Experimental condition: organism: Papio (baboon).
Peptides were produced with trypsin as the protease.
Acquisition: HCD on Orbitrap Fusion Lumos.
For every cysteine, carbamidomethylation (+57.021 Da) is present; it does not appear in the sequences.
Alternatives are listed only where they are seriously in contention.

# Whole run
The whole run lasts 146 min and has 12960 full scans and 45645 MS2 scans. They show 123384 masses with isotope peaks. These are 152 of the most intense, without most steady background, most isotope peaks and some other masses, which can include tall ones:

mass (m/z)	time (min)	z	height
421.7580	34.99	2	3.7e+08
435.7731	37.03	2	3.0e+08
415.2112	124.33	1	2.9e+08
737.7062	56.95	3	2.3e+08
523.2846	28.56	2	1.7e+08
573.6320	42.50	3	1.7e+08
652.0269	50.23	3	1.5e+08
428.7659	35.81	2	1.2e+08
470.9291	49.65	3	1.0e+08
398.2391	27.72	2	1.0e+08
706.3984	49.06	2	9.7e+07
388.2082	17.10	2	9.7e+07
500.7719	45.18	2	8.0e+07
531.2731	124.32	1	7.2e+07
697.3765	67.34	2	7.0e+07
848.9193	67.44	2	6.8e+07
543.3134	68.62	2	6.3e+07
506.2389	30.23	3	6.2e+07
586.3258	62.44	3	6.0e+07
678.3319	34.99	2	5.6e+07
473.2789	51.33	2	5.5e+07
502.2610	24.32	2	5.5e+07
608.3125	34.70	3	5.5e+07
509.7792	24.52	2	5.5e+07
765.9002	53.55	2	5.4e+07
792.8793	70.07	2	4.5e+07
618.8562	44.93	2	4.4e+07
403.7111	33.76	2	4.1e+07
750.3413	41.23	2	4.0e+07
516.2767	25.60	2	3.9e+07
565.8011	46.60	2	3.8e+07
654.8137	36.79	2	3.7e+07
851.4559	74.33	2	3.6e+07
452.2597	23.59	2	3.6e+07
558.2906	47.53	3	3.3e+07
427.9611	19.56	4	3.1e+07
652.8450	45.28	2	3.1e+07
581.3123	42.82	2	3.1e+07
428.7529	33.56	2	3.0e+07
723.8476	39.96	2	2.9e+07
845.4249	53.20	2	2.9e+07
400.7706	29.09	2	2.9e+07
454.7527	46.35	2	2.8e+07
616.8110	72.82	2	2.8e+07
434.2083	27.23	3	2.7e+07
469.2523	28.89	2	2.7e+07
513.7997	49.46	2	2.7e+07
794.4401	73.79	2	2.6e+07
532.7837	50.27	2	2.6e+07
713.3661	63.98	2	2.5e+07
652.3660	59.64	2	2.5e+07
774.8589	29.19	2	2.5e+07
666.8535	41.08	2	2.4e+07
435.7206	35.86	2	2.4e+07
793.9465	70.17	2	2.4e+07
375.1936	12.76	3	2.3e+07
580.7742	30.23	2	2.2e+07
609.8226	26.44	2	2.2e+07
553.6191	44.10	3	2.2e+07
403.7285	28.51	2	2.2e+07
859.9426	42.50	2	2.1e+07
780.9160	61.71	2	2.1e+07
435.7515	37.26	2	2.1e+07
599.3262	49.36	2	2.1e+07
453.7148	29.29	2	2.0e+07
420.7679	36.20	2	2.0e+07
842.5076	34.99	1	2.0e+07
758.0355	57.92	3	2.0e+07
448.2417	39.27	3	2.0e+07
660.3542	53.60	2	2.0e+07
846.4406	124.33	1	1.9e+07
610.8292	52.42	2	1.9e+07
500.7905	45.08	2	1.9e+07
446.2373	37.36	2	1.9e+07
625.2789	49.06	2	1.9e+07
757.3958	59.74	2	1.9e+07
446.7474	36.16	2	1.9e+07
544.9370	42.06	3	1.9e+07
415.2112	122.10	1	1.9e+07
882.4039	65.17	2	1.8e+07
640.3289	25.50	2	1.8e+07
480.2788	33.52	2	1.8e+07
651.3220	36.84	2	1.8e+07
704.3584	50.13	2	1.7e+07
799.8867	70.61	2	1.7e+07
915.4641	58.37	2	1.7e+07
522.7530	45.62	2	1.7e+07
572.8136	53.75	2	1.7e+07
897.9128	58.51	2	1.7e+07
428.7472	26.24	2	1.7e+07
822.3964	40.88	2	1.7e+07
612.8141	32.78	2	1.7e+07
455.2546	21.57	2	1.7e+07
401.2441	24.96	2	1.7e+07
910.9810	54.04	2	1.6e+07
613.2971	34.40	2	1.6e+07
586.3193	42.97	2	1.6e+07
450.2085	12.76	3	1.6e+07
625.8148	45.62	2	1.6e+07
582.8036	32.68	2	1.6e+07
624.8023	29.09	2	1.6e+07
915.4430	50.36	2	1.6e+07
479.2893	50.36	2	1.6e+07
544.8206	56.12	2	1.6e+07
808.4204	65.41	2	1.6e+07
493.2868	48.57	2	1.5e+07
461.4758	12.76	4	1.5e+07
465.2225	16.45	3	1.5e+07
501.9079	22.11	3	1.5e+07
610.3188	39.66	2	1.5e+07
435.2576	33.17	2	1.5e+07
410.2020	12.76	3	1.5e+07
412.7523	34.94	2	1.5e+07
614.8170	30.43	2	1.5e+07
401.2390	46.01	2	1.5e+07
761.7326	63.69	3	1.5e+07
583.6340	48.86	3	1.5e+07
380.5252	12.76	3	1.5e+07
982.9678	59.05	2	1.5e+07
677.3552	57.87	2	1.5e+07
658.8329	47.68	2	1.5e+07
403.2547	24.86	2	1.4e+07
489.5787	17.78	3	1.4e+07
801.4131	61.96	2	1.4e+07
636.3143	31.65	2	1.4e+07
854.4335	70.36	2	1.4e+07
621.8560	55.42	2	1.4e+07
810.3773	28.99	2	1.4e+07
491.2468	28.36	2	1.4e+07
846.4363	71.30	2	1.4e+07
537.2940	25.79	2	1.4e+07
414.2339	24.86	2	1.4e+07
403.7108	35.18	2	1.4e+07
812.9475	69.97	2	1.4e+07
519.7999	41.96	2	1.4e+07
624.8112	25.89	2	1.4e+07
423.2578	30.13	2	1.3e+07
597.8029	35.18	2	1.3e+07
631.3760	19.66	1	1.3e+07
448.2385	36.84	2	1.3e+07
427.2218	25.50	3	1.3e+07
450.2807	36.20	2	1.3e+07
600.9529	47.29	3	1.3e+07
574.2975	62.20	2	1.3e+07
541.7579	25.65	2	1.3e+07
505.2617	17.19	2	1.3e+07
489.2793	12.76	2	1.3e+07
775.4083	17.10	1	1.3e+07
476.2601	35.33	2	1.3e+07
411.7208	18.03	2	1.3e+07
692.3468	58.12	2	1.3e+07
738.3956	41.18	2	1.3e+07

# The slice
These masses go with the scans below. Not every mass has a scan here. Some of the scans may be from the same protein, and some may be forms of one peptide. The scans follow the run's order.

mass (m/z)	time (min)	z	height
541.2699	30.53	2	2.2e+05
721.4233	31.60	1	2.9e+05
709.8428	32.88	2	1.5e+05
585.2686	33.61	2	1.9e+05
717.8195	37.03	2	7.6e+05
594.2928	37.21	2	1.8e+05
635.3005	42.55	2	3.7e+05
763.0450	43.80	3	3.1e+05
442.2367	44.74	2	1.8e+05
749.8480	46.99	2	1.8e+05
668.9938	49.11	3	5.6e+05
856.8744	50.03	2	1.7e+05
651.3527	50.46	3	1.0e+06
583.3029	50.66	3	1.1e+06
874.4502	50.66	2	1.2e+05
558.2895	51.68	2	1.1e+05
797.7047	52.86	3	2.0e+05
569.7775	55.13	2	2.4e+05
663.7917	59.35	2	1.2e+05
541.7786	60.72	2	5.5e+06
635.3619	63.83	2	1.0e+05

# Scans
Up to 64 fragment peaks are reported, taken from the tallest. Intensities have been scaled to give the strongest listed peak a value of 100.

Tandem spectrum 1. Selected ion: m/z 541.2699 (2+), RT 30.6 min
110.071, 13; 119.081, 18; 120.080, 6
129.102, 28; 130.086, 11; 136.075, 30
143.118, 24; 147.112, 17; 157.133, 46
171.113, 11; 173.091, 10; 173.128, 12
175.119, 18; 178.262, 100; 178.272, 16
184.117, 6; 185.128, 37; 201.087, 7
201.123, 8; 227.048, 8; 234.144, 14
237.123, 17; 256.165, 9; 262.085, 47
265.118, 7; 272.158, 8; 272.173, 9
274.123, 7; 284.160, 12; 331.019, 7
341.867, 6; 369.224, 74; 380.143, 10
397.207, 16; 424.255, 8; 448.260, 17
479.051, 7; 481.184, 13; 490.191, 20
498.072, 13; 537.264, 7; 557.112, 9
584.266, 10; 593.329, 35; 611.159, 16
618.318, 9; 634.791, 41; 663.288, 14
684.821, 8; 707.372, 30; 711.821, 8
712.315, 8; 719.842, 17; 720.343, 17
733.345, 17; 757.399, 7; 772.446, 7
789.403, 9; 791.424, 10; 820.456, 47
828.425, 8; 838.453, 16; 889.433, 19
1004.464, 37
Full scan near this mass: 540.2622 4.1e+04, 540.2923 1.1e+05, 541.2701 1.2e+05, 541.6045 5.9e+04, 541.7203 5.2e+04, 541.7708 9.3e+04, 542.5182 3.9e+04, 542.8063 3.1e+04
Sequences that fit:
1. TCINPVYSK: 99%
Protein: Copine-4 (CPNE4, A0A096N0N0, Papio anubis)
What each peak is:
110.071, 13 "?"; 119.081, 18 "?"; 120.080, 6 "?"
129.102, 28 "y1-H2O"; 130.086, 11 "y1-NH3"; 136.075, 30 "Imm-Y"
143.118, 24 "?"; 147.112, 17 "y1"; 157.133, 46 "?"
171.113, 11 "?"; 173.091, 10 "?"; 173.128, 12 "?"
175.119, 18 "?"; 178.262, 100 "?"; 178.272, 16 "?"
184.117, 6 "?"; 185.128, 37 "?"; 201.087, 7 "?"
201.123, 8 "?"; 227.048, 8 "?"; 234.144, 14 "y2"
237.123, 17 "?"; 256.165, 9 "?"; 262.085, 47 "b2"
265.118, 7 "?"; 272.158, 8 "?"; 272.173, 9 "?"
274.123, 7 "?"; 284.160, 12 "?"; 331.019, 7 "?"
341.867, 6 "?"; 369.224, 74 "?"; 380.143, 10 "?"
397.207, 16 "y3"; 424.255, 8 "int. INPV"; 448.260, 17 "?"
479.051, 7 "?"; 481.184, 13 "?"; 490.191, 20 "?"
498.072, 13 "?"; 537.264, 7 "?"; 557.112, 9 "?"
584.266, 10 "?"; 593.329, 35 "y5"; 611.159, 16 "?"
618.318, 9 "?"; 634.791, 41 "?"; 663.288, 14 "?"
684.821, 8 "?"; 707.372, 30 "y6"; 711.821, 8 "?"
712.315, 8 "?"; 719.842, 17 "?"; 720.343, 17 "?"
733.345, 17 "?"; 757.399, 7 "?"; 772.446, 7 "?"
789.403, 9 "?"; 791.424, 10 "?"; 820.456, 47 "y7"
828.425, 8 "?"; 838.453, 16 "?"; 889.433, 19 "?"
1004.464, 37 "?"

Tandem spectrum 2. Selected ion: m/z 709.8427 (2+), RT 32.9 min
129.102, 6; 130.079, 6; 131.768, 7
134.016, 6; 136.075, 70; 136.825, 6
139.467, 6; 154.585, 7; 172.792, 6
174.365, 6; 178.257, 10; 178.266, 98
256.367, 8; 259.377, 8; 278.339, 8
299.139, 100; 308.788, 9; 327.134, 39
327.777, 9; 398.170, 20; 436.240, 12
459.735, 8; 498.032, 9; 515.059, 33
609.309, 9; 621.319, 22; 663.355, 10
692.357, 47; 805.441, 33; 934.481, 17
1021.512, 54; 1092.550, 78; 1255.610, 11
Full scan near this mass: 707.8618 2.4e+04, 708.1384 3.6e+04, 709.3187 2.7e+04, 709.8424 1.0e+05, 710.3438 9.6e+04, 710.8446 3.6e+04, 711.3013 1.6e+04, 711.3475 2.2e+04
Sequences that fit:
1. YYASEIAGQTTSK: 99%
Protein: Short/branched chain specific acyl-CoA dehydrogenase, mitochondrial (ACADSB, A0A096NU37, Papio anubis)
What each peak is:
129.102, 6 "y1-H2O"; 130.079, 6 "?"; 131.768, 7 "?"
134.016, 6 "?"; 136.075, 70 "Imm-Y"; 136.825, 6 "?"
139.467, 6 "?"; 154.585, 7 "?"; 172.792, 6 "?"
174.365, 6 "?"; 178.257, 10 "?"; 178.266, 98 "?"
256.367, 8 "?"; 259.377, 8 "?"; 278.339, 8 "?"
299.139, 100 "a2"; 308.788, 9 "?"; 327.134, 39 "b2"
327.777, 9 "?"; 398.170, 20 "b3"; 436.240, 12 "y4"
459.735, 8 "?"; 498.032, 9 "?"; 515.059, 33 "?"
609.309, 9 "?"; 621.319, 22 "y6"; 663.355, 10 "?"
692.357, 47 "y7"; 805.441, 33 "y8"; 934.481, 17 "y9"
1021.512, 54 "y10"; 1092.550, 78 "y11"; 1255.610, 11 "y12"

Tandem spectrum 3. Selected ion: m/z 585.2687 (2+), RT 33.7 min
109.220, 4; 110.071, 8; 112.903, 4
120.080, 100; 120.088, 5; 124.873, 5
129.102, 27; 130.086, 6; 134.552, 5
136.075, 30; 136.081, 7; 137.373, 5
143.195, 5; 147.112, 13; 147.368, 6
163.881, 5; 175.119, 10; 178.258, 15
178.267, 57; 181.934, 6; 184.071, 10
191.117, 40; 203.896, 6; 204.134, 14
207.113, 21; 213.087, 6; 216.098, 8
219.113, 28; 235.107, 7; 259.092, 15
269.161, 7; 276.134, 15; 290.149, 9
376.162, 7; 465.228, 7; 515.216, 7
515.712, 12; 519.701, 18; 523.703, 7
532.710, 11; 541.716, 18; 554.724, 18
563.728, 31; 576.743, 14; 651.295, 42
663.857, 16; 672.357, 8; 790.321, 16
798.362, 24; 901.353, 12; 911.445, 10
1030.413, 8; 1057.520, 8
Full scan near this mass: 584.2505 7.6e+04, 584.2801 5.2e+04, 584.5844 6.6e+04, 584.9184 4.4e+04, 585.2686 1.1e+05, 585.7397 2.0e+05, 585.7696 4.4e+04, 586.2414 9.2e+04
Sequences that fit:
1. EELFGESSSGK: 99%
Protein: Syntaxin-binding protein 5 (STXBP5, A0A096N5B6, Papio anubis)
What each peak is:
109.220, 4 "?"; 110.071, 8 "?"; 112.903, 4 "?"
120.080, 100 "Imm-F"; 120.088, 5 "?"; 124.873, 5 "?"
129.102, 27 "y1-H2O"; 130.086, 6 "y1-NH3"; 134.552, 5 "?"
136.075, 30 "?"; 136.081, 7 "?"; 137.373, 5 "?"
143.195, 5 "?"; 147.112, 13 "y1"; 147.368, 6 "?"
163.881, 5 "?"; 175.119, 10 "?"; 178.258, 15 "?"
178.267, 57 "?"; 181.934, 6 "?"; 184.071, 10 "?"
191.117, 40 "?"; 203.896, 6 "?"; 204.134, 14 "y2"
207.113, 21 "?"; 213.087, 6 "?"; 216.098, 8 "?"
219.113, 28 "?"; 235.107, 7 "?"; 259.092, 15 "b2"
269.161, 7 "?"; 276.134, 15 "?"; 290.149, 9 "?"
376.162, 7 "?"; 465.228, 7 "y5"; 515.216, 7 "?"
515.712, 12 "?"; 519.701, 18 "?"; 523.703, 7 "?"
532.710, 11 "?"; 541.716, 18 "?"; 554.724, 18 "?"
563.728, 31 "?"; 576.743, 14 "?"; 651.295, 42 "y7"
663.857, 16 "?"; 672.357, 8 "?"; 790.321, 16 "?"
798.362, 24 "y8"; 901.353, 12 "?"; 911.445, 10 "y9"
1030.413, 8 "?"; 1057.520, 8 "?"

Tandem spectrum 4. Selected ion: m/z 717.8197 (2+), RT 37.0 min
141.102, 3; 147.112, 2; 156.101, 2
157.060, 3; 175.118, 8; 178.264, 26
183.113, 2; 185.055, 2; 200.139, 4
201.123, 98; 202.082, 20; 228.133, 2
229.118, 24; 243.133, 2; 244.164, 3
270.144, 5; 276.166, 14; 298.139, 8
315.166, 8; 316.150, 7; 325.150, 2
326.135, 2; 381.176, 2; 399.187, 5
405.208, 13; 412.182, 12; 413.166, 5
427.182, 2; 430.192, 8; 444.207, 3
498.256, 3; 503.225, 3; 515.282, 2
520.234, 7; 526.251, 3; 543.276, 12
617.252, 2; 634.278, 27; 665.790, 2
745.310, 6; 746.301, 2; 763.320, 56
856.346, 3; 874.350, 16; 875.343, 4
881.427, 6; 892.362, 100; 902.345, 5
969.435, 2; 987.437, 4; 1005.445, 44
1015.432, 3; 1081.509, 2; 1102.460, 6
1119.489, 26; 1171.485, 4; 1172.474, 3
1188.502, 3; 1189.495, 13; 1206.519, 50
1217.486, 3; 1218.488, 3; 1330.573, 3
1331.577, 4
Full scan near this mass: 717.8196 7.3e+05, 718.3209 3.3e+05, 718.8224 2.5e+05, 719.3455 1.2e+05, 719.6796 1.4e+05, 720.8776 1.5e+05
Sequences that fit:
1. DISNLEENDETR: 99%
Protein: Transporter (SLC6A17, A0A096N2L2, Papio anubis)
What each peak is:
141.102, 3 "?"; 147.112, 2 "?"; 156.101, 2 "?"
157.060, 3 "?"; 175.118, 8 "y1"; 178.264, 26 "?"
183.113, 2 "?"; 185.055, 2 "?"; 200.139, 4 "int. NL-CO"
201.123, 98 "a2"; 202.082, 20 "int. SN"; 228.133, 2 "int. NL"
229.118, 24 "b2"; 243.133, 2 "int. LE"; 244.164, 3 "?"
270.144, 5 "?"; 276.166, 14 "y2"; 298.139, 8 "b3-H2O"
315.166, 8 "int. ISN"; 316.150, 7 "b3"; 325.150, 2 "?"
326.135, 2 "?"; 381.176, 2 "?"; 399.187, 5 "?"
405.208, 13 "y3"; 412.182, 12 "b4-H2O"; 413.166, 5 "b4-NH3"
427.182, 2 "?"; 430.192, 8 "b4"; 444.207, 3 "int. SNLE"
498.256, 3 "?"; 503.225, 3 "y8++"; 515.282, 2 "a5"
520.234, 7 "y4"; 526.251, 3 "b5-NH3"; 543.276, 12 "b5"
617.252, 2 "y5-NH3"; 634.278, 27 "y5"; 665.790, 2 "?"
745.310, 6 "y6-H2O"; 746.301, 2 "y6-NH3"; 763.320, 56 "y6"
856.346, 3 "?"; 874.350, 16 "y7-H2O"; 875.343, 4 "y7-NH3"
881.427, 6 "?"; 892.362, 100 "y7"; 902.345, 5 "?"
969.435, 2 "?"; 987.437, 4 "y8-H2O"; 1005.445, 44 "y8"
1015.432, 3 "?"; 1081.509, 2 "?"; 1102.460, 6 "y9-NH3"
1119.489, 26 "y9"; 1171.485, 4 "?"; 1172.474, 3 "?"
1188.502, 3 "y10-H2O"; 1189.495, 13 "y10-NH3"; 1206.519, 50 "y10"
1217.486, 3 "?"; 1218.488, 3 "?"; 1330.573, 3 "?"
1331.577, 4 "?"

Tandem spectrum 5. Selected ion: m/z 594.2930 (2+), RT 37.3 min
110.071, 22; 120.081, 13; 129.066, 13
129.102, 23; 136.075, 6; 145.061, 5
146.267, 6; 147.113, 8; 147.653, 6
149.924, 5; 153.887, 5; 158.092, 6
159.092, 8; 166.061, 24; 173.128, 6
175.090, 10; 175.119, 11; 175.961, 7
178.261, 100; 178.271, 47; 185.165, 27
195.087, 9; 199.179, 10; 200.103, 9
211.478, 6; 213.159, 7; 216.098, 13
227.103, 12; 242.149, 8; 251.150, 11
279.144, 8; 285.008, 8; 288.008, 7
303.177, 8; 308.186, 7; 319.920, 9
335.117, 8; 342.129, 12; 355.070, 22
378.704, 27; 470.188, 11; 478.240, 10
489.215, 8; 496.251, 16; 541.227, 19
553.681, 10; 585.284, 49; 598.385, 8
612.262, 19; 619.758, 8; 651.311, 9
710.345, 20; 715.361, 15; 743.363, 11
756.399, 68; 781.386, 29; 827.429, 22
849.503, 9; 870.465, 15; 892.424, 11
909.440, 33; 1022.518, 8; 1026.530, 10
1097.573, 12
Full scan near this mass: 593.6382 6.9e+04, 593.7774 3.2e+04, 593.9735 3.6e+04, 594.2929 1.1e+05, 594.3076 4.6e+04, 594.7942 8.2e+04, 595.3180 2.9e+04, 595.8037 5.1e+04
Sequences that fit:
1. (+27.99)-HLQAVDYASR: 85%
Protein: Synaptic vesicle glycoprotein 2A (SV2A, A0A096NYL0, Papio anubis)
What each peak is:
110.071, 22 "Imm-H"; 120.081, 13 "?"; 129.066, 13 "?"
129.102, 23 "?"; 136.075, 6 "Imm-Y"; 145.061, 5 "?"
146.267, 6 "?"; 147.113, 8 "?"; 147.653, 6 "?"
149.924, 5 "?"; 153.887, 5 "?"; 158.092, 6 "y1-NH3"
159.092, 8 "?"; 166.061, 24 "b1"; 173.128, 6 "?"
175.090, 10 "?"; 175.119, 11 "y1"; 175.961, 7 "?"
178.261, 100 "?"; 178.271, 47 "?"; 185.165, 27 "?"
195.087, 9 "?"; 199.179, 10 "?"; 200.103, 9 "?"
211.478, 6 "?"; 213.159, 7 "?"; 216.098, 13 "?"
227.103, 12 "?"; 242.149, 8 "?"; 251.150, 11 "a2"
279.144, 8 "b2"; 285.008, 8 "?"; 288.008, 7 "?"
303.177, 8 "?"; 308.186, 7 "?"; 319.920, 9 "?"
335.117, 8 "?"; 342.129, 12 "?"; 355.070, 22 "?"
378.704, 27 "?"; 470.188, 11 "?"; 478.240, 10 "b4"
489.215, 8 "?"; 496.251, 16 "y4"; 541.227, 19 "?"
553.681, 10 "?"; 585.284, 49 "precursor-H2O++"; 598.385, 8 "?"
612.262, 19 "?"; 619.758, 8 "?"; 651.311, 9 "?"
710.345, 20 "y6"; 715.361, 15 "?"; 743.363, 11 "?"
756.399, 68 "?"; 781.386, 29 "y7"; 827.429, 22 "?"
849.503, 9 "?"; 870.465, 15 "?"; 892.424, 11 "?"
909.440, 33 "y8"; 1022.518, 8 "y9"; 1026.530, 10 "?"
1097.573, 12 "?"

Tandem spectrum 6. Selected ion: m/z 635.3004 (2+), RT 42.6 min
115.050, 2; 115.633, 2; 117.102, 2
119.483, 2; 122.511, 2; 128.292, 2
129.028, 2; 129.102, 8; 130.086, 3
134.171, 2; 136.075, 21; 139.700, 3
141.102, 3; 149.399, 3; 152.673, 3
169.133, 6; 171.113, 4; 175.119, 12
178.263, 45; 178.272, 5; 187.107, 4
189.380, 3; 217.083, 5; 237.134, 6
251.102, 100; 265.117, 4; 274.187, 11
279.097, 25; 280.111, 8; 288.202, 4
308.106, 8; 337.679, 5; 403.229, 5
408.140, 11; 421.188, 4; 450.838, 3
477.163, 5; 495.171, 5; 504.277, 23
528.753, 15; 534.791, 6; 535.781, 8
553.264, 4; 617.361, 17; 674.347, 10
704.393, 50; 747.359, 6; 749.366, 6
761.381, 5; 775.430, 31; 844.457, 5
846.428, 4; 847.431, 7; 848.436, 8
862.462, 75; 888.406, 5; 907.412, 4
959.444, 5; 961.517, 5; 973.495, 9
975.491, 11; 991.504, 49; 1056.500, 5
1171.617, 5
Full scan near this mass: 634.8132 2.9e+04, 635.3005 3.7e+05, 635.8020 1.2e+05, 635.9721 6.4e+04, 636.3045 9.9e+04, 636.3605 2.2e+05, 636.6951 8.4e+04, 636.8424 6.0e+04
Sequences that fit:
1. DYESASLTEVR: 99%
Protein: F-actin cross-linking protein (ACTN2, A0A096N9J6, Papio anubis)
What each peak is:
115.050, 2 "?"; 115.633, 2 "?"; 117.102, 2 "?"
119.483, 2 "?"; 122.511, 2 "?"; 128.292, 2 "?"
129.028, 2 "?"; 129.102, 8 "?"; 130.086, 3 "?"
134.171, 2 "?"; 136.075, 21 "Imm-Y"; 139.700, 3 "?"
141.102, 3 "?"; 149.399, 3 "?"; 152.673, 3 "?"
169.133, 6 "?"; 171.113, 4 "?"; 175.119, 12 "y1"
178.263, 45 "?"; 178.272, 5 "?"; 187.107, 4 "?"
189.380, 3 "?"; 217.083, 5 "int. ES"; 237.134, 6 "?"
251.102, 100 "a2"; 265.117, 4 "?"; 274.187, 11 "y2"
279.097, 25 "b2"; 280.111, 8 "?"; 288.202, 4 "?"
308.106, 8 "?"; 337.679, 5 "?"; 403.229, 5 "y3"
408.140, 11 "b3"; 421.188, 4 "?"; 450.838, 3 "?"
477.163, 5 "b4-H2O"; 495.171, 5 "b4"; 504.277, 23 "y4"
528.753, 15 "?"; 534.791, 6 "?"; 535.781, 8 "?"
553.264, 4 "?"; 617.361, 17 "y5"; 674.347, 10 "?"
704.393, 50 "y6"; 747.359, 6 "?"; 749.366, 6 "?"
761.381, 5 "?"; 775.430, 31 "y7"; 844.457, 5 "y8-H2O"
846.428, 4 "?"; 847.431, 7 "?"; 848.436, 8 "?"
862.462, 75 "y8"; 888.406, 5 "?"; 907.412, 4 "?"
959.444, 5 "?"; 961.517, 5 "?"; 973.495, 9 "y9-H2O"
975.491, 11 "?"; 991.504, 49 "y9"; 1056.500, 5 "?"
1171.617, 5 "?"

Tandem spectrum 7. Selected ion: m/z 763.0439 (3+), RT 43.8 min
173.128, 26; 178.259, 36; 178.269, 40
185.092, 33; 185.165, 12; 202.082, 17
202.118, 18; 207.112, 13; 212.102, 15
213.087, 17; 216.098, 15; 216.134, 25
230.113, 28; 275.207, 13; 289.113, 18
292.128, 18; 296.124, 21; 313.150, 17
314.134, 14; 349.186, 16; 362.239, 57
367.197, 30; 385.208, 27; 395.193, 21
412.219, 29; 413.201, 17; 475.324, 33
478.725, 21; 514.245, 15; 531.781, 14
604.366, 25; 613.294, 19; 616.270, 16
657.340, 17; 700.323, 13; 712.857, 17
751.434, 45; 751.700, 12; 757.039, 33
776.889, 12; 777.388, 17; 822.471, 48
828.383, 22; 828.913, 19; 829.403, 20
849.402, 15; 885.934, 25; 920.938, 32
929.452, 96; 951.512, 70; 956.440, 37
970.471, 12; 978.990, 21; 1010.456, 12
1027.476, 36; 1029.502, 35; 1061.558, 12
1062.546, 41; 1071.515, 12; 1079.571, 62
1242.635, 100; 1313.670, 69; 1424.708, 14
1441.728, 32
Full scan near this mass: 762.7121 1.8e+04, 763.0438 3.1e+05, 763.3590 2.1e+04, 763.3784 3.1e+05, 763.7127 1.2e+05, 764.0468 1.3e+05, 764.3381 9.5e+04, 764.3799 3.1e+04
Sequences that fit:
1. QTTVSNSQQAYQEAFEISKK: 99%
Protein: Tyrosine 3-monooxygenase/tryptophan 5-monooxygenase activation protein beta (YWHAB, A0A096NX85, Papio anubis)
What each peak is:
173.128, 26 "?"; 178.259, 36 "?"; 178.269, 40 "?"
185.092, 33 "?"; 185.165, 12 "?"; 202.082, 17 "int. SN"
202.118, 18 "a2"; 207.112, 13 "?"; 212.102, 15 "b2-H2O"
213.087, 17 "b2-NH3"; 216.098, 15 "int. SQ"; 216.134, 25 "int. SK"
230.113, 28 "b2"; 275.207, 13 "y2"; 289.113, 18 "int. SNS"
292.128, 18 "int. YQ"; 296.124, 21 "?"; 313.150, 17 "b3-H2O"
314.134, 14 "b3-NH3"; 349.186, 16 "?"; 362.239, 57 "y3"
367.197, 30 "?"; 385.208, 27 "?"; 395.193, 21 "?"
412.219, 29 "b4-H2O"; 413.201, 17 "b4-NH3"; 475.324, 33 "y4"
478.725, 21 "?"; 514.245, 15 "?"; 531.781, 14 "y9-NH3++"
604.366, 25 "y5"; 613.294, 19 "b6-H2O"; 616.270, 16 "?"
657.340, 17 "y11++"; 700.323, 13 "b7-H2O"; 712.857, 17 "y12-NH3++"
751.434, 45 "y6"; 751.700, 12 "?"; 757.039, 33 "precursor-H2O+++"
776.889, 12 "y13-NH3++"; 777.388, 17 "y13-NH3++ M+1"; 822.471, 48 "y7"
828.383, 22 "b8-H2O"; 828.913, 19 "y14++"; 829.403, 20 "?"
849.402, 15 "?"; 885.934, 25 "y15++"; 920.938, 32 "y16-NH3++"
929.452, 96 "y16++"; 951.512, 70 "y8"; 956.440, 37 "b9-H2O"
970.471, 12 "y17-NH3++"; 978.990, 21 "y17++"; 1010.456, 12 "?"
1027.476, 36 "b10-H2O"; 1029.502, 35 "y18++"; 1061.558, 12 "y9-H2O"
1062.546, 41 "y9-NH3"; 1071.515, 12 "y19-NH3++"; 1079.571, 62 "y9"
1242.635, 100 "y10"; 1313.670, 69 "y11"; 1424.708, 14 "y12-NH3"
1441.728, 32 "y12"

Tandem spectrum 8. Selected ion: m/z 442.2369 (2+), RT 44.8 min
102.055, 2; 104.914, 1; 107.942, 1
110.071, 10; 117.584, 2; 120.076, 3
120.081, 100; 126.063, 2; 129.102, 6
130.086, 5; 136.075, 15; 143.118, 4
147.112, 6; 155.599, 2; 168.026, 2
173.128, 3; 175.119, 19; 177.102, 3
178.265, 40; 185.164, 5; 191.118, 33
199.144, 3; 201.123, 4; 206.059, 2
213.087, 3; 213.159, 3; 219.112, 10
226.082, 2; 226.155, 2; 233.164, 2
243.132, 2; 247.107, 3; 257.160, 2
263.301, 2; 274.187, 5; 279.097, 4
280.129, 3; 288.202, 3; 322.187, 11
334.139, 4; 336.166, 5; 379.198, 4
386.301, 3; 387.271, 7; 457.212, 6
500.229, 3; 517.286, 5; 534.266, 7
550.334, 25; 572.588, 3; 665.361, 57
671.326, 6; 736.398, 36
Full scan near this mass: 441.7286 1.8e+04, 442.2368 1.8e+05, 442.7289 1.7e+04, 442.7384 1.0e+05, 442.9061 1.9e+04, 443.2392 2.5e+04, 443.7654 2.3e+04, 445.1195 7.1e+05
Sequences that fit:
1. FADYLVR: 99%
Protein: AVL9 cell migration associated (AVL9, A0A096P049, Papio anubis)
What each peak is:
102.055, 2 "?"; 104.914, 1 "?"; 107.942, 1 "?"
110.071, 10 "?"; 117.584, 2 "?"; 120.076, 3 "?"
120.081, 100 "Imm-F"; 126.063, 2 "?"; 129.102, 6 "?"
130.086, 5 "?"; 136.075, 15 "Imm-Y"; 143.118, 4 "?"
147.112, 6 "?"; 155.599, 2 "?"; 168.026, 2 "?"
173.128, 3 "?"; 175.119, 19 "y1"; 177.102, 3 "?"
178.265, 40 "?"; 185.164, 5 "int. LV-CO"; 191.118, 33 "a2"
199.144, 3 "?"; 201.123, 4 "?"; 206.059, 2 "?"
213.087, 3 "?"; 213.159, 3 "int. LV"; 219.112, 10 "b2"
226.082, 2 "?"; 226.155, 2 "?"; 233.164, 2 "?"
243.132, 2 "?"; 247.107, 3 "?"; 257.160, 2 "y2-NH3"
263.301, 2 "?"; 274.187, 5 "y2"; 279.097, 4 "int. DY"
280.129, 3 "?"; 288.202, 3 "?"; 322.187, 11 "?"
334.139, 4 "b3"; 336.166, 5 "?"; 379.198, 4 "?"
386.301, 3 "?"; 387.271, 7 "y3"; 457.212, 6 "?"
500.229, 3 "?"; 517.286, 5 "?"; 534.266, 7 "?"
550.334, 25 "y4"; 572.588, 3 "?"; 665.361, 57 "y5"
671.326, 6 "?"; 736.398, 36 "y6"

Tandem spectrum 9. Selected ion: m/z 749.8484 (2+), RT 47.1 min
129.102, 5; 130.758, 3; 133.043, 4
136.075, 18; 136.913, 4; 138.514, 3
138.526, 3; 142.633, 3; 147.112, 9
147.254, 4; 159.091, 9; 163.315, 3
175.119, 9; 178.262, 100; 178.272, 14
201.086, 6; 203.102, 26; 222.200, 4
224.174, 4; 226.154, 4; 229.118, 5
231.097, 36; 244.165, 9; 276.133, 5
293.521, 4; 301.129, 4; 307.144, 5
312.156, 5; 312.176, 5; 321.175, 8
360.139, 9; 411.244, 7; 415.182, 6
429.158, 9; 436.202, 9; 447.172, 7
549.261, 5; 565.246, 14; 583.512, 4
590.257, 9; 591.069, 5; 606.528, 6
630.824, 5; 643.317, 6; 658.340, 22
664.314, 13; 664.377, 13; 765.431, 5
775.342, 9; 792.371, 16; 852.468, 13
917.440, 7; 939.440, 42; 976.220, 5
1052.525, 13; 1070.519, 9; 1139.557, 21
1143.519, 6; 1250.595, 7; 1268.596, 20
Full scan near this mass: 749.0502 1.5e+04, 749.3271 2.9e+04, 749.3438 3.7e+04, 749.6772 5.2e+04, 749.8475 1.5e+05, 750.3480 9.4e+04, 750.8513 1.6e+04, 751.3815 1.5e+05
Sequences that fit:
1. TEESLFQVEDSSK: 99%
Protein: AVL9 cell migration associated (AVL9, A0A096P049, Papio anubis)
What each peak is:
129.102, 5 "y1-H2O"; 130.758, 3 "?"; 133.043, 4 "?"
136.075, 18 "?"; 136.913, 4 "?"; 138.514, 3 "?"
138.526, 3 "?"; 142.633, 3 "?"; 147.112, 9 "y1"
147.254, 4 "?"; 159.091, 9 "?"; 163.315, 3 "?"
175.119, 9 "?"; 178.262, 100 "?"; 178.272, 14 "?"
201.086, 6 "?"; 203.102, 26 "a2"; 222.200, 4 "?"
224.174, 4 "?"; 226.154, 4 "?"; 229.118, 5 "int. VE"
231.097, 36 "b2"; 244.165, 9 "?"; 276.133, 5 "int. FQ"
293.521, 4 "?"; 301.129, 4 "?"; 307.144, 5 "?"
312.156, 5 "?"; 312.176, 5 "?"; 321.175, 8 "y3"
360.139, 9 "b3"; 411.244, 7 "?"; 415.182, 6 "?"
429.158, 9 "b4-H2O"; 436.202, 9 "y4"; 447.172, 7 "b4"
549.261, 5 "?"; 565.246, 14 "y5"; 583.512, 4 "?"
590.257, 9 "?"; 591.069, 5 "?"; 606.528, 6 "?"
630.824, 5 "?"; 643.317, 6 "?"; 658.340, 22 "?"
664.314, 13 "y6"; 664.377, 13 "?"; 765.431, 5 "?"
775.342, 9 "y7-NH3"; 792.371, 16 "y7"; 852.468, 13 "?"
917.440, 7 "?"; 939.440, 42 "y8"; 976.220, 5 "?"
1052.525, 13 "y9"; 1070.519, 9 "?"; 1139.557, 21 "y10"
1143.519, 6 "?"; 1250.595, 7 "y11-H2O"; 1268.596, 20 "y11"

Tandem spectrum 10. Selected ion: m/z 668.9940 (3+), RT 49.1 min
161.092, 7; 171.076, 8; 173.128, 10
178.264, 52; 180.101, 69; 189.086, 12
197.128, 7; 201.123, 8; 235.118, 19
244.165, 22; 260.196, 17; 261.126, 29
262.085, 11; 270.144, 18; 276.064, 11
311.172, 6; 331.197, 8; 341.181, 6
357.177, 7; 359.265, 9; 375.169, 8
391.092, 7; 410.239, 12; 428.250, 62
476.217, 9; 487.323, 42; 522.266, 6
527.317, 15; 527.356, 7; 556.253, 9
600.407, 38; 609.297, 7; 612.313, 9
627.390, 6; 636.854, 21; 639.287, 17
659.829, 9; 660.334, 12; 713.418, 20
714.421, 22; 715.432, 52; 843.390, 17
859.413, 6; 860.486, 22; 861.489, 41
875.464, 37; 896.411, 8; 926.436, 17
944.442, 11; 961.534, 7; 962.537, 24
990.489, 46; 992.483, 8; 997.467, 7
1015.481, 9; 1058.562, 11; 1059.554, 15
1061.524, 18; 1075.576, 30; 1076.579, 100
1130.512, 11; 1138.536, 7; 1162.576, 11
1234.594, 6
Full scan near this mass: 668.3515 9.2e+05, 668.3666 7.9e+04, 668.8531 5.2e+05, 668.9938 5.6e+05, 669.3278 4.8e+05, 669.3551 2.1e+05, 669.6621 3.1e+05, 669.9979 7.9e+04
Sequences that fit:
1. STVPHSYATADCDLGAVLK: 99%
Protein: Dihydrolipoamide acetyltransferase component of pyruvate dehydrogenase complex (PDHX, A0A096MMB9, Papio anubis)
What each peak is:
161.092, 7 "a2"; 171.076, 8 "b2-H2O"; 173.128, 10 "?"
178.264, 52 "?"; 180.101, 69 "?"; 189.086, 12 "b2"
197.128, 7 "?"; 201.123, 8 "?"; 235.118, 19 "?"
244.165, 22 "y5++"; 260.196, 17 "y2"; 261.126, 29 "?"
262.085, 11 "?"; 270.144, 18 "b3-H2O"; 276.064, 11 "?"
311.172, 6 "?"; 331.197, 8 "?"; 341.181, 6 "?"
357.177, 7 "int. DLGA"; 359.265, 9 "y3"; 375.169, 8 "?"
391.092, 7 "int. DCD"; 410.239, 12 "?"; 428.250, 62 "?"
476.217, 9 "?"; 487.323, 42 "y5"; 522.266, 6 "b5"
527.317, 15 "?"; 527.356, 7 "?"; 556.253, 9 "int. PHSYA"
600.407, 38 "y6"; 609.297, 7 "b6"; 612.313, 9 "?"
627.390, 6 "?"; 636.854, 21 "?"; 639.287, 17 "?"
659.829, 9 "?"; 660.334, 12 "?"; 713.418, 20 "?"
714.421, 22 "?"; 715.432, 52 "y7"; 843.390, 17 "b8"
859.413, 6 "y16++"; 860.486, 22 "?"; 861.489, 41 "?"
875.464, 37 "y8"; 896.411, 8 "?"; 926.436, 17 "b9-H2O"
944.442, 11 "b9"; 961.534, 7 "?"; 962.537, 24 "?"
990.489, 46 "y9"; 992.483, 8 "?"; 997.467, 7 "b10-H2O"
1015.481, 9 "b10"; 1058.562, 11 "?"; 1059.554, 15 "?"
1061.524, 18 "y10"; 1075.576, 30 "?"; 1076.579, 100 "?"
1130.512, 11 "b11"; 1138.536, 7 "?"; 1162.576, 11 "y11"
1234.594, 6 "?"
Looks chimeric with: IM(+15.99)NTFSVVPSPK [z=2] - b2 261.13, y3 331.20, b3 375.17, y4 428.25, b4 476.22, y5 527.32, y7 713.42, y8 860.49, y9 961.53, y10 1075.58

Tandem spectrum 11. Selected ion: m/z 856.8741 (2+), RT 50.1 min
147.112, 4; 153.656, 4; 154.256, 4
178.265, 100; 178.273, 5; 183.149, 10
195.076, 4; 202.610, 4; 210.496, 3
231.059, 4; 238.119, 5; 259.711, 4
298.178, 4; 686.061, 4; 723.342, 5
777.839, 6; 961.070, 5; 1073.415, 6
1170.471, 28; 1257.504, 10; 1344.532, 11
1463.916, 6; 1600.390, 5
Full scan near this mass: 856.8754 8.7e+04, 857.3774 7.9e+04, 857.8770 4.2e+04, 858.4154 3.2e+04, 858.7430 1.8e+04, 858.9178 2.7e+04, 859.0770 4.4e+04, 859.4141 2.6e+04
Sequences that fit:
1. ASPLSSPGCFECCIK: 90%
Protein: Glycoprotein M6B (GPM6B, A0A096MNC2, Papio anubis)
What each peak is:
147.112, 4 "y1"; 153.656, 4 "?"; 154.256, 4 "?"
178.265, 100 "?"; 178.273, 5 "?"; 183.149, 10 "?"
195.076, 4 "?"; 202.610, 4 "?"; 210.496, 3 "?"
231.059, 4 "?"; 238.119, 5 "b3-H2O"; 259.711, 4 "?"
298.178, 4 "?"; 686.061, 4 "?"; 723.342, 5 "?"
777.839, 6 "y13++"; 961.070, 5 "?"; 1073.415, 6 "y8"
1170.471, 28 "y9"; 1257.504, 10 "y10"; 1344.532, 11 "y11"
1463.916, 6 "?"; 1600.390, 5 "?"

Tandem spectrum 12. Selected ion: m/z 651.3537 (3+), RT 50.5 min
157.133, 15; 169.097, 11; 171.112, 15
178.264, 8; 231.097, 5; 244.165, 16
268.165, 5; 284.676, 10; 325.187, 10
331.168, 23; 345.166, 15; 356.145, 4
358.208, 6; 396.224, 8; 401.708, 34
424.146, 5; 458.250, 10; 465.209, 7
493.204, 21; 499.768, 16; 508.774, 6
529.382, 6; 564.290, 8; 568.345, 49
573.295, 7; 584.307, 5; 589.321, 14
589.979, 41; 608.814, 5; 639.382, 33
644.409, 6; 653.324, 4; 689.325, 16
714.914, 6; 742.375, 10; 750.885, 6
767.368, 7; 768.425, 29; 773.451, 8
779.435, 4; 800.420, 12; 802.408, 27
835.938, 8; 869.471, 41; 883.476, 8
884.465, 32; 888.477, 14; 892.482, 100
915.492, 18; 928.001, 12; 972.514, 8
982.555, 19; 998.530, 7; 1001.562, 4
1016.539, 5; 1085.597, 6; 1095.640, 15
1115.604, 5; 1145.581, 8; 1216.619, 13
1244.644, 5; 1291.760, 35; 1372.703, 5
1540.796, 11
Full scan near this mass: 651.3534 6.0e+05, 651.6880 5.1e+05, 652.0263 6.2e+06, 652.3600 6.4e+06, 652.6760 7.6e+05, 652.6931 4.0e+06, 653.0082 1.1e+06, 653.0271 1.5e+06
Sequences that fit:
1. ALPAVQQENLDEDLIRK: 90%
Protein: Ubiquitin-like modifier-activating enzyme 1 (UBA1, A0A096N6N8, Papio anubis)
What each peak is:
157.133, 15 "a2"; 169.097, 11 "?"; 171.112, 15 "?"
178.264, 8 "?"; 231.097, 5 "?"; 244.165, 16 "?"
268.165, 5 "?"; 284.676, 10 "?"; 325.187, 10 "?"
331.168, 23 "?"; 345.166, 15 "?"; 356.145, 4 "?"
358.208, 6 "?"; 396.224, 8 "?"; 401.708, 34 "?"
424.146, 5 "?"; 458.250, 10 "?"; 465.209, 7 "?"
493.204, 21 "?"; 499.768, 16 "?"; 508.774, 6 "?"
529.382, 6 "y4"; 564.290, 8 "?"; 568.345, 49 "?"
573.295, 7 "?"; 584.307, 5 "?"; 589.321, 14 "?"
589.979, 41 "y15+++"; 608.814, 5 "?"; 639.382, 33 "?"
644.409, 6 "y5"; 653.324, 4 "?"; 689.325, 16 "?"
714.914, 6 "?"; 742.375, 10 "y12-NH3++"; 750.885, 6 "y12++"
767.368, 7 "?"; 768.425, 29 "?"; 773.451, 8 "y6"
779.435, 4 "?"; 800.420, 12 "y13++"; 802.408, 27 "?"
835.938, 8 "y14++"; 869.471, 41 "?"; 883.476, 8 "?"
884.465, 32 "y15++"; 888.477, 14 "y7"; 892.482, 100 "?"
915.492, 18 "?"; 928.001, 12 "?"; 972.514, 8 "?"
982.555, 19 "?"; 998.530, 7 "?"; 1001.562, 4 "y8"
1016.539, 5 "?"; 1085.597, 6 "?"; 1095.640, 15 "?"
1115.604, 5 "y9"; 1145.581, 8 "?"; 1216.619, 13 "?"
1244.644, 5 "y10"; 1291.760, 35 "?"; 1372.703, 5 "y11"
1540.796, 11 "?"
Looks chimeric with: VAPEEHPVLLTEAPLNPK [z=3] - b2 171.11, y2 244.17, b3 268.17, y3 358.21, y5 568.35, y6 639.38, y7 768.43, y8 869.47, b9 972.51, y9 982.56, b10 1085.60, y10 1095.64, y12 1291.76

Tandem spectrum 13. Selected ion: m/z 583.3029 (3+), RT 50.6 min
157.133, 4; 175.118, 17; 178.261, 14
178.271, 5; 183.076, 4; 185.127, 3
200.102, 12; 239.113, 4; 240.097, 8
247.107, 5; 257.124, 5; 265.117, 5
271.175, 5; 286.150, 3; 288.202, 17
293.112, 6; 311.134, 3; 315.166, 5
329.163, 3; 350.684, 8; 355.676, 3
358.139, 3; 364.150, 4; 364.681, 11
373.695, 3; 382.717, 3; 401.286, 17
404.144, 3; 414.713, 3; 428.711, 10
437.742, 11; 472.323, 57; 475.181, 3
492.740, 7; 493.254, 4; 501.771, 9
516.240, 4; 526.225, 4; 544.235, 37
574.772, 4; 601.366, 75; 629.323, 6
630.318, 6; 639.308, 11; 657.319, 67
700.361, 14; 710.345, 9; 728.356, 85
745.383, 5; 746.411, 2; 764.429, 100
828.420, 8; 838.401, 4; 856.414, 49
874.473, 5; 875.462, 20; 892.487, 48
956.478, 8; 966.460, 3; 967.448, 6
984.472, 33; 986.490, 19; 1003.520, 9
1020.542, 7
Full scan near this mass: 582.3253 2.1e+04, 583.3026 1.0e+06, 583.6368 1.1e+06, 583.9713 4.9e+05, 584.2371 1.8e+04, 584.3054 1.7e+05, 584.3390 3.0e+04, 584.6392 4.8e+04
Sequences that fit:
1. EREELAQQYEAILR: 99%
Protein: Synaptic vesicle glycoprotein 2A (SV2A, A0A096NYL0, Papio anubis)
What each peak is:
157.133, 4 "int. LA-CO"; 175.118, 17 "y1"; 178.261, 14 "?"
178.271, 5 "?"; 183.076, 4 "?"; 185.127, 3 "int. LA"
200.102, 12 "int. AQ"; 239.113, 4 "?"; 240.097, 8 "?"
247.107, 5 "?"; 257.124, 5 "int. QQ"; 265.117, 5 "int. YE-CO"
271.175, 5 "y2-NH3"; 286.150, 3 "b2"; 288.202, 17 "y2"
293.112, 6 "int. YE"; 311.134, 3 "?"; 315.166, 5 "?"
329.163, 3 "b5++"; 350.684, 8 "?"; 355.676, 3 "b6-H2O++"
358.139, 3 "?"; 364.150, 4 "int. YEA"; 364.681, 11 "b6++"
373.695, 3 "?"; 382.717, 3 "y6++"; 401.286, 17 "y3"
404.144, 3 "?"; 414.713, 3 "?"; 428.711, 10 "b7++"
437.742, 11 "y7-H2O++"; 472.323, 57 "y4"; 475.181, 3 "?"
492.740, 7 "b8++"; 493.254, 4 "?"; 501.771, 9 "y8-H2O++"
516.240, 4 "a4"; 526.225, 4 "b4-H2O"; 544.235, 37 "b4"
574.772, 4 "?"; 601.366, 75 "y5"; 629.323, 6 "a5"
630.318, 6 "?"; 639.308, 11 "b5-H2O"; 657.319, 67 "b5"
700.361, 14 "a6"; 710.345, 9 "b6-H2O"; 728.356, 85 "b6"
745.383, 5 "?"; 746.411, 2 "y6-H2O"; 764.429, 100 "y6"
828.420, 8 "a7"; 838.401, 4 "b7-H2O"; 856.414, 49 "b7"
874.473, 5 "y7-H2O"; 875.462, 20 "y7-NH3"; 892.487, 48 "y7"
956.478, 8 "a8"; 966.460, 3 "b8-H2O"; 967.448, 6 "b8-NH3"
984.472, 33 "b8"; 986.490, 19 "?"; 1003.520, 9 "y8-NH3"
1020.542, 7 "y8"

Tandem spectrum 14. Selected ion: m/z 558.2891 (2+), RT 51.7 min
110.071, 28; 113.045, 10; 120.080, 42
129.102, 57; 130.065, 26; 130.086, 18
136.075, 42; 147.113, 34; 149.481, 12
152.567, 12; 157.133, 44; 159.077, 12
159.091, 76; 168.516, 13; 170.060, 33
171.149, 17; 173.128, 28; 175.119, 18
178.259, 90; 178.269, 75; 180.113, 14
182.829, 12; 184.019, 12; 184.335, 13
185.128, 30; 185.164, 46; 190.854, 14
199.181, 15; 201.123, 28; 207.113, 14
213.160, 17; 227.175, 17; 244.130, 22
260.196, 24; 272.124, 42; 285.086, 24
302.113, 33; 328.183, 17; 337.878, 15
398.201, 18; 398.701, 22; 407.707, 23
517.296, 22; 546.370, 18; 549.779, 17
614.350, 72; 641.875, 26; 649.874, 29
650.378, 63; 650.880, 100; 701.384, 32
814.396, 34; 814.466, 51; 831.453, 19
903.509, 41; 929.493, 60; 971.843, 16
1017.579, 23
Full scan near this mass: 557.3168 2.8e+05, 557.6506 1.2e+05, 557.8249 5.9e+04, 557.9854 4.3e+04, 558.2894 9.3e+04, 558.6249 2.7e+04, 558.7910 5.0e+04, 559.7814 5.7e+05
Sequences that fit:
1. WDLSPEQIK: 99%
Protein: Neurolysin, mitochondrial (NLN, A0A8I5NWA4, Papio anubis)
What each peak is:
110.071, 28 "?"; 113.045, 10 "?"; 120.080, 42 "?"
129.102, 57 "y1-H2O"; 130.065, 26 "?"; 130.086, 18 "y1-NH3"
136.075, 42 "?"; 147.113, 34 "y1"; 149.481, 12 "?"
152.567, 12 "?"; 157.133, 44 "?"; 159.077, 12 "?"
159.091, 76 "Imm-W"; 168.516, 13 "?"; 170.060, 33 "?"
171.149, 17 "?"; 173.128, 28 "?"; 175.119, 18 "?"
178.259, 90 "?"; 178.269, 75 "?"; 180.113, 14 "?"
182.829, 12 "?"; 184.019, 12 "?"; 184.335, 13 "?"
185.128, 30 "?"; 185.164, 46 "?"; 190.854, 14 "?"
199.181, 15 "?"; 201.123, 28 "?"; 207.113, 14 "?"
213.160, 17 "?"; 227.175, 17 "?"; 244.130, 22 "?"
260.196, 24 "y2"; 272.124, 42 "?"; 285.086, 24 "?"
302.113, 33 "b2"; 328.183, 17 "?"; 337.878, 15 "?"
398.201, 18 "?"; 398.701, 22 "?"; 407.707, 23 "?"
517.296, 22 "y4"; 546.370, 18 "?"; 549.779, 17 "precursor-NH3++"
614.350, 72 "y5"; 641.875, 26 "?"; 649.874, 29 "?"
650.378, 63 "?"; 650.880, 100 "?"; 701.384, 32 "y6"
814.396, 34 "?"; 814.466, 51 "y7"; 831.453, 19 "?"
903.509, 41 "?"; 929.493, 60 "y8"; 971.843, 16 "?"
1017.579, 23 "?"

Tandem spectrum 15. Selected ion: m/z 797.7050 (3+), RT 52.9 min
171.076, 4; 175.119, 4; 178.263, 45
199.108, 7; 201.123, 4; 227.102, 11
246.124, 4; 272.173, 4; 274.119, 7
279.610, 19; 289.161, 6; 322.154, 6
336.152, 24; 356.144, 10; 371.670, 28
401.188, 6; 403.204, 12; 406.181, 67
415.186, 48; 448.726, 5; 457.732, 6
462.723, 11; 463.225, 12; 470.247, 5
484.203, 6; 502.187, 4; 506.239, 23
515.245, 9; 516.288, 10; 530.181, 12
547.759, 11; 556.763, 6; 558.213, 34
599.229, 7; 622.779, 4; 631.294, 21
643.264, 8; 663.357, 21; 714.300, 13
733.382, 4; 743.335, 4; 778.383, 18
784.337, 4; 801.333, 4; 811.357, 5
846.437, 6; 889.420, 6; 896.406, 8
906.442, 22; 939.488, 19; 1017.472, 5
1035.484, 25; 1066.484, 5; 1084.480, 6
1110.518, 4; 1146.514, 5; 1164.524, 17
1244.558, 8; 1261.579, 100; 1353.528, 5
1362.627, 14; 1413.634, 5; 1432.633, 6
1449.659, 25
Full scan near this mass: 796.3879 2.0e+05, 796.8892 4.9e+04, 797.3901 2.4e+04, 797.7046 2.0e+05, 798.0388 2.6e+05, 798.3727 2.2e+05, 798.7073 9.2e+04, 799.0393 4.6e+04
Sequences that fit: unidentified

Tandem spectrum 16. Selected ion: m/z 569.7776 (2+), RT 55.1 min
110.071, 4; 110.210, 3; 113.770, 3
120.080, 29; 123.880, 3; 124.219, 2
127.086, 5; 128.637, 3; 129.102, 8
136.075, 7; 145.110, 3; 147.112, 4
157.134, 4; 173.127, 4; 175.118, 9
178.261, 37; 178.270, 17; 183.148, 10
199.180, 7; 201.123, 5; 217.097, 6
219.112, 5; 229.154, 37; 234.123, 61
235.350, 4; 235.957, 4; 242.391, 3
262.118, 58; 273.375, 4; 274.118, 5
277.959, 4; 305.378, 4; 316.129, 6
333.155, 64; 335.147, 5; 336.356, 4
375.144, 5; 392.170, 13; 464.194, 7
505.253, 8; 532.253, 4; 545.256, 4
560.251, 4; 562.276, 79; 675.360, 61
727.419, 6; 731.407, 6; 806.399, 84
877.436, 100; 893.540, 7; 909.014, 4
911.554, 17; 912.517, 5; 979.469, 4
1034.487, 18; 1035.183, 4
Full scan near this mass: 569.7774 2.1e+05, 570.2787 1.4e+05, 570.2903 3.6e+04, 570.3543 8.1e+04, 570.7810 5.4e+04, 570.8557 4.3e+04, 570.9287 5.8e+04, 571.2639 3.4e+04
Sequences that fit:
1. NFAMIGLGCR: 99%
Protein: Ubiquitin-like modifier-activating enzyme 1 (UBA1, A0A096N6N8, Papio anubis)
What each peak is:
110.071, 4 "?"; 110.210, 3 "?"; 113.770, 3 "?"
120.080, 29 "Imm-F"; 123.880, 3 "?"; 124.219, 2 "?"
127.086, 5 "?"; 128.637, 3 "?"; 129.102, 8 "?"
136.075, 7 "?"; 145.110, 3 "?"; 147.112, 4 "?"
157.134, 4 "?"; 173.127, 4 "?"; 175.118, 9 "y1"
178.261, 37 "?"; 178.270, 17 "?"; 183.148, 10 "?"
199.180, 7 "?"; 201.123, 5 "?"; 217.097, 6 "?"
219.112, 5 "int. FA"; 229.154, 37 "?"; 234.123, 61 "a2"
235.350, 4 "?"; 235.957, 4 "?"; 242.391, 3 "?"
262.118, 58 "b2"; 273.375, 4 "?"; 274.118, 5 "?"
277.959, 4 "?"; 305.378, 4 "?"; 316.129, 6 "b3-NH3"
333.155, 64 "b3"; 335.147, 5 "y2"; 336.356, 4 "?"
375.144, 5 "y3-NH3"; 392.170, 13 "y3"; 464.194, 7 "b4"
505.253, 8 "y4"; 532.253, 4 "?"; 545.256, 4 "?"
560.251, 4 "b5-NH3"; 562.276, 79 "y5"; 675.360, 61 "y6"
727.419, 6 "?"; 731.407, 6 "?"; 806.399, 84 "y7"
877.436, 100 "y8"; 893.540, 7 "?"; 909.014, 4 "?"
911.554, 17 "?"; 912.517, 5 "?"; 979.469, 4 "?"
1034.487, 18 "?"; 1035.183, 4 "?"

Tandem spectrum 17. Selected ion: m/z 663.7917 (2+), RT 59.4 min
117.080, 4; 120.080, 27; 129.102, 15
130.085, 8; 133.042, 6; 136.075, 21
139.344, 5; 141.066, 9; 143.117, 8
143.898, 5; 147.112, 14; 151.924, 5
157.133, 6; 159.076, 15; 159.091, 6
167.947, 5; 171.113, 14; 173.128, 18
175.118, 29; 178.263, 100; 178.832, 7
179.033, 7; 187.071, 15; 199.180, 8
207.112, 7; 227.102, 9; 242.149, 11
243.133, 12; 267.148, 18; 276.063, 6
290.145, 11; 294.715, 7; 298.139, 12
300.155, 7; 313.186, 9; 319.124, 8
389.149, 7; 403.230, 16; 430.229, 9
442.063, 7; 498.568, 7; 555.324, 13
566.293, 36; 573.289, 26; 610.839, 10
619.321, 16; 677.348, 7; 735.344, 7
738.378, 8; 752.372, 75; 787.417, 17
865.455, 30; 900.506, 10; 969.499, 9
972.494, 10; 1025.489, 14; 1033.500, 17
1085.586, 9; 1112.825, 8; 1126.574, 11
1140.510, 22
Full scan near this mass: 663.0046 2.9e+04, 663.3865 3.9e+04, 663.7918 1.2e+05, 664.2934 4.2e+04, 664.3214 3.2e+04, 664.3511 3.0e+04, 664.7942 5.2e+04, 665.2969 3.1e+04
Sequences that fit:
1. GEDCLWYLDR: 99%
Protein: Shisa family member 4 (SHISA4, A0A096NPQ9, Papio anubis)
What each peak is:
117.080, 4 "?"; 120.080, 27 "?"; 129.102, 15 "?"
130.085, 8 "?"; 133.042, 6 "Imm-C(cam)"; 136.075, 21 "Imm-Y"
139.344, 5 "?"; 141.066, 9 "?"; 143.117, 8 "?"
143.898, 5 "?"; 147.112, 14 "?"; 151.924, 5 "?"
157.133, 6 "?"; 159.076, 15 "a2"; 159.091, 6 "Imm-W"
167.947, 5 "?"; 171.113, 14 "?"; 173.128, 18 "?"
175.118, 29 "y1"; 178.263, 100 "?"; 178.832, 7 "?"
179.033, 7 "?"; 187.071, 15 "b2"; 199.180, 8 "?"
207.112, 7 "?"; 227.102, 9 "?"; 242.149, 11 "?"
243.133, 12 "?"; 267.148, 18 "?"; 276.063, 6 "?"
290.145, 11 "y2"; 294.715, 7 "?"; 298.139, 12 "?"
300.155, 7 "?"; 313.186, 9 "?"; 319.124, 8 "?"
389.149, 7 "int. DCL"; 403.230, 16 "y3"; 430.229, 9 "?"
442.063, 7 "?"; 498.568, 7 "?"; 555.324, 13 "?"
566.293, 36 "y4"; 573.289, 26 "?"; 610.839, 10 "?"
619.321, 16 "?"; 677.348, 7 "?"; 735.344, 7 "y5-NH3"
738.378, 8 "?"; 752.372, 75 "y5"; 787.417, 17 "?"
865.455, 30 "y6"; 900.506, 10 "?"; 969.499, 9 "?"
972.494, 10 "?"; 1025.489, 14 "y7"; 1033.500, 17 "?"
1085.586, 9 "?"; 1112.825, 8 "?"; 1126.574, 11 "?"
1140.510, 22 "y8"

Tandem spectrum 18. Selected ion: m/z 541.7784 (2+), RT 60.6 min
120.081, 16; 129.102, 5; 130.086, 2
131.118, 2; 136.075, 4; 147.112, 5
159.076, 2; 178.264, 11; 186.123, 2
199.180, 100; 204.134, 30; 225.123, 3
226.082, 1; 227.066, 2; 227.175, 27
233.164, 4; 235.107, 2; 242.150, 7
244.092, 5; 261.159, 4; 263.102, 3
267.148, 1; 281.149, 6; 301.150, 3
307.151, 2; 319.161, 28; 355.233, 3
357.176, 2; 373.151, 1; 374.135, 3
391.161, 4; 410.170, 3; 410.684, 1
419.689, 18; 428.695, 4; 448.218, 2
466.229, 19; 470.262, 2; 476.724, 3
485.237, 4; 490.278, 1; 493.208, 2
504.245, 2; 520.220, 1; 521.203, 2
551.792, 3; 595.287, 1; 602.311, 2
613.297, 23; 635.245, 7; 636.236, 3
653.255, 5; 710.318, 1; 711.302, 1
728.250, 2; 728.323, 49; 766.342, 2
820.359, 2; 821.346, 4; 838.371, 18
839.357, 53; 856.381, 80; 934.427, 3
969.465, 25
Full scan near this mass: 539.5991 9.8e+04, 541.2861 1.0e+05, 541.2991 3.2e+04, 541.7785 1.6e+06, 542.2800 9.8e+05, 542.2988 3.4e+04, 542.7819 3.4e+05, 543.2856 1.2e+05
Sequences that fit:
1. LLQDFFS(+27.99)GK: 90%
Protein: Heat shock 70 kDa protein 6 (HSPA6, A0A8I5NPA2, Papio anubis)
What each peak is:
120.081, 16 "Imm-F"; 129.102, 5 "y1-H2O"; 130.086, 2 "y1-NH3"
131.118, 2 "?"; 136.075, 4 "?"; 147.112, 5 "y1"
159.076, 2 "?"; 178.264, 11 "?"; 186.123, 2 "y2-H2O"
199.180, 100 "a2"; 204.134, 30 "y2"; 225.123, 3 "?"
226.082, 1 "?"; 227.066, 2 "?"; 227.175, 27 "b2"
233.164, 4 "?"; 235.107, 2 "int. DF-CO"; 242.150, 7 "int. LQ"
244.092, 5 "int. QD"; 261.159, 4 "?"; 263.102, 3 "int. DF"
267.148, 1 "?"; 281.149, 6 "?"; 301.150, 3 "y3-H2O"
307.151, 2 "y5++"; 319.161, 28 "y3"; 355.233, 3 "b3"
357.176, 2 "int. LQD"; 373.151, 1 "?"; 374.135, 3 "?"
391.161, 4 "int. QDF"; 410.170, 3 "int. DFF"; 410.684, 1 "?"
419.689, 18 "y7-H2O++"; 428.695, 4 "y7++"; 448.218, 2 "y4-H2O"
466.229, 19 "y4"; 470.262, 2 "b4"; 476.724, 3 "y8-NH3++"
485.237, 4 "y8++"; 490.278, 1 "?"; 493.208, 2 "?"
504.245, 2 "int. LQDF"; 520.220, 1 "?"; 521.203, 2 "?"
551.792, 3 "?"; 595.287, 1 "y5-H2O"; 602.311, 2 "?"
613.297, 23 "y5"; 635.245, 7 "?"; 636.236, 3 "?"
653.255, 5 "?"; 710.318, 1 "y6-H2O"; 711.302, 1 "y6-NH3"
728.250, 2 "?"; 728.323, 49 "y6"; 766.342, 2 "?"
820.359, 2 "?"; 821.346, 4 "?"; 838.371, 18 "y7-H2O"
839.357, 53 "y7-NH3"; 856.381, 80 "y7"; 934.427, 3 "?"
969.465, 25 "y8"

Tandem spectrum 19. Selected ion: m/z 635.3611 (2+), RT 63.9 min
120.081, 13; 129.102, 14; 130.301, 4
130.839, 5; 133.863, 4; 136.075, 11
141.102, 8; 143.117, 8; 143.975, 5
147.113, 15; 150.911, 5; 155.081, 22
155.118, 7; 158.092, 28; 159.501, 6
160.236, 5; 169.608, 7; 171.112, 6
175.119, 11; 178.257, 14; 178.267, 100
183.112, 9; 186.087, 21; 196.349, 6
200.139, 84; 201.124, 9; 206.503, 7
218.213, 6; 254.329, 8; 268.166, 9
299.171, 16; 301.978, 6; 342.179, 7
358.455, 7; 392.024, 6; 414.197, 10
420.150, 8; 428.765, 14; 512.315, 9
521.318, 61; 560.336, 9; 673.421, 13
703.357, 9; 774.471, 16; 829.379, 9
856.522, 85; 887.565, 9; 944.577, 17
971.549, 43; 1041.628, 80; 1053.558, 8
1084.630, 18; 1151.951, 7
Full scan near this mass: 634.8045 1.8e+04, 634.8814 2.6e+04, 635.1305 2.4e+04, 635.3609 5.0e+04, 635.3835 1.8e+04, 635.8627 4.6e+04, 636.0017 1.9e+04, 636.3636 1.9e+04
Sequences that fit:
1. NALDPTSVLLAR: 90%
Protein: Lysosomal Pro-X carboxypeptidase (PRCP, A0A2I3MEX1, Papio anubis)
What each peak is:
120.081, 13 "?"; 129.102, 14 "?"; 130.301, 4 "?"
130.839, 5 "?"; 133.863, 4 "?"; 136.075, 11 "?"
141.102, 8 "?"; 143.117, 8 "?"; 143.975, 5 "?"
147.113, 15 "?"; 150.911, 5 "?"; 155.081, 22 "?"
155.118, 7 "?"; 158.092, 28 "a2"; 159.501, 6 "?"
160.236, 5 "?"; 169.608, 7 "?"; 171.112, 6 "?"
175.119, 11 "y1"; 178.257, 14 "?"; 178.267, 100 "?"
183.112, 9 "?"; 186.087, 21 "b2"; 196.349, 6 "?"
200.139, 84 "?"; 201.124, 9 "?"; 206.503, 7 "?"
218.213, 6 "?"; 254.329, 8 "?"; 268.166, 9 "?"
299.171, 16 "b3"; 301.978, 6 "?"; 342.179, 7 "?"
358.455, 7 "?"; 392.024, 6 "?"; 414.197, 10 "b4"
420.150, 8 "?"; 428.765, 14 "y8++"; 512.315, 9 "?"
521.318, 61 "?"; 560.336, 9 "?"; 673.421, 13 "?"
703.357, 9 "?"; 774.471, 16 "?"; 829.379, 9 "?"
856.522, 85 "y8"; 887.565, 9 "?"; 944.577, 17 "?"
971.549, 43 "y9"; 1041.628, 80 "?"; 1053.558, 8 "?"
1084.630, 18 "y10"; 1151.951, 7 "?"
Looks chimeric with: NIPGITLLNVSK [z=2] - y1 147.11, y5 560.34, y6 673.42, y7 774.47, y9 944.58, y10 1041.63

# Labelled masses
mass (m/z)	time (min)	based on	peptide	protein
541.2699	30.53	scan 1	TCINPVYSK	CPNE4
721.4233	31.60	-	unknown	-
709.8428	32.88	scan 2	YYASEIAGQTTSK	ACADSB
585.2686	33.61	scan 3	EELFGESSSGK	STXBP5
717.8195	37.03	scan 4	DISNLEENDETR	SLC6A17
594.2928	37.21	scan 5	(+27.99)-HLQAVDYASR	SV2A
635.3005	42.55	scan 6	DYESASLTEVR	ACTN2
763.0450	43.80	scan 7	QTTVSNSQQAYQEAFEISKK	YWHAB
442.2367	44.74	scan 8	FADYLVR	AVL9
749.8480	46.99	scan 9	TEESLFQVEDSSK	AVL9
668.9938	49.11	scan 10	STVPHSYATADCDLGAVLK	PDHX
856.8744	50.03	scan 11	ASPLSSPGCFECCIK	GPM6B
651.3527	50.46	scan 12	ALPAVQQENLDEDLIRK	UBA1
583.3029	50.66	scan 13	EREELAQQYEAILR	SV2A
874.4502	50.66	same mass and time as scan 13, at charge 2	EREELAQQYEAILR	SV2A
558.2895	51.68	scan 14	WDLSPEQIK	NLN
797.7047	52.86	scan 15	unknown	-
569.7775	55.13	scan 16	NFAMIGLGCR	UBA1
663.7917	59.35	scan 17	GEDCLWYLDR	SHISA4
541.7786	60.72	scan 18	LLQDFFS(+27.99)GK	HSPA6
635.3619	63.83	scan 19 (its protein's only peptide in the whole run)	NALDPTSVLLAR	PRCP (rests on one peptide)

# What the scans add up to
- Scans 5 and 13: 2 peptides of Synaptic vesicle glycoprotein 2A (SV2A, A0A096NYL0, Papio anubis). These scans cover residues 144-157 and 474-483 of its 742 residues.
- Scans 8 and 9: 2 peptides of AVL9 cell migration associated (AVL9, A0A096P049, Papio anubis). These scans cover residues 293-305 and 476-482 of its 648 residues.
- Scans 12 and 16: 2 peptides of Ubiquitin-like modifier-activating enzyme 1 (UBA1, A0A096N6N8, Papio anubis). These scans cover residues 375-391 and 492-501 of its 1064 residues.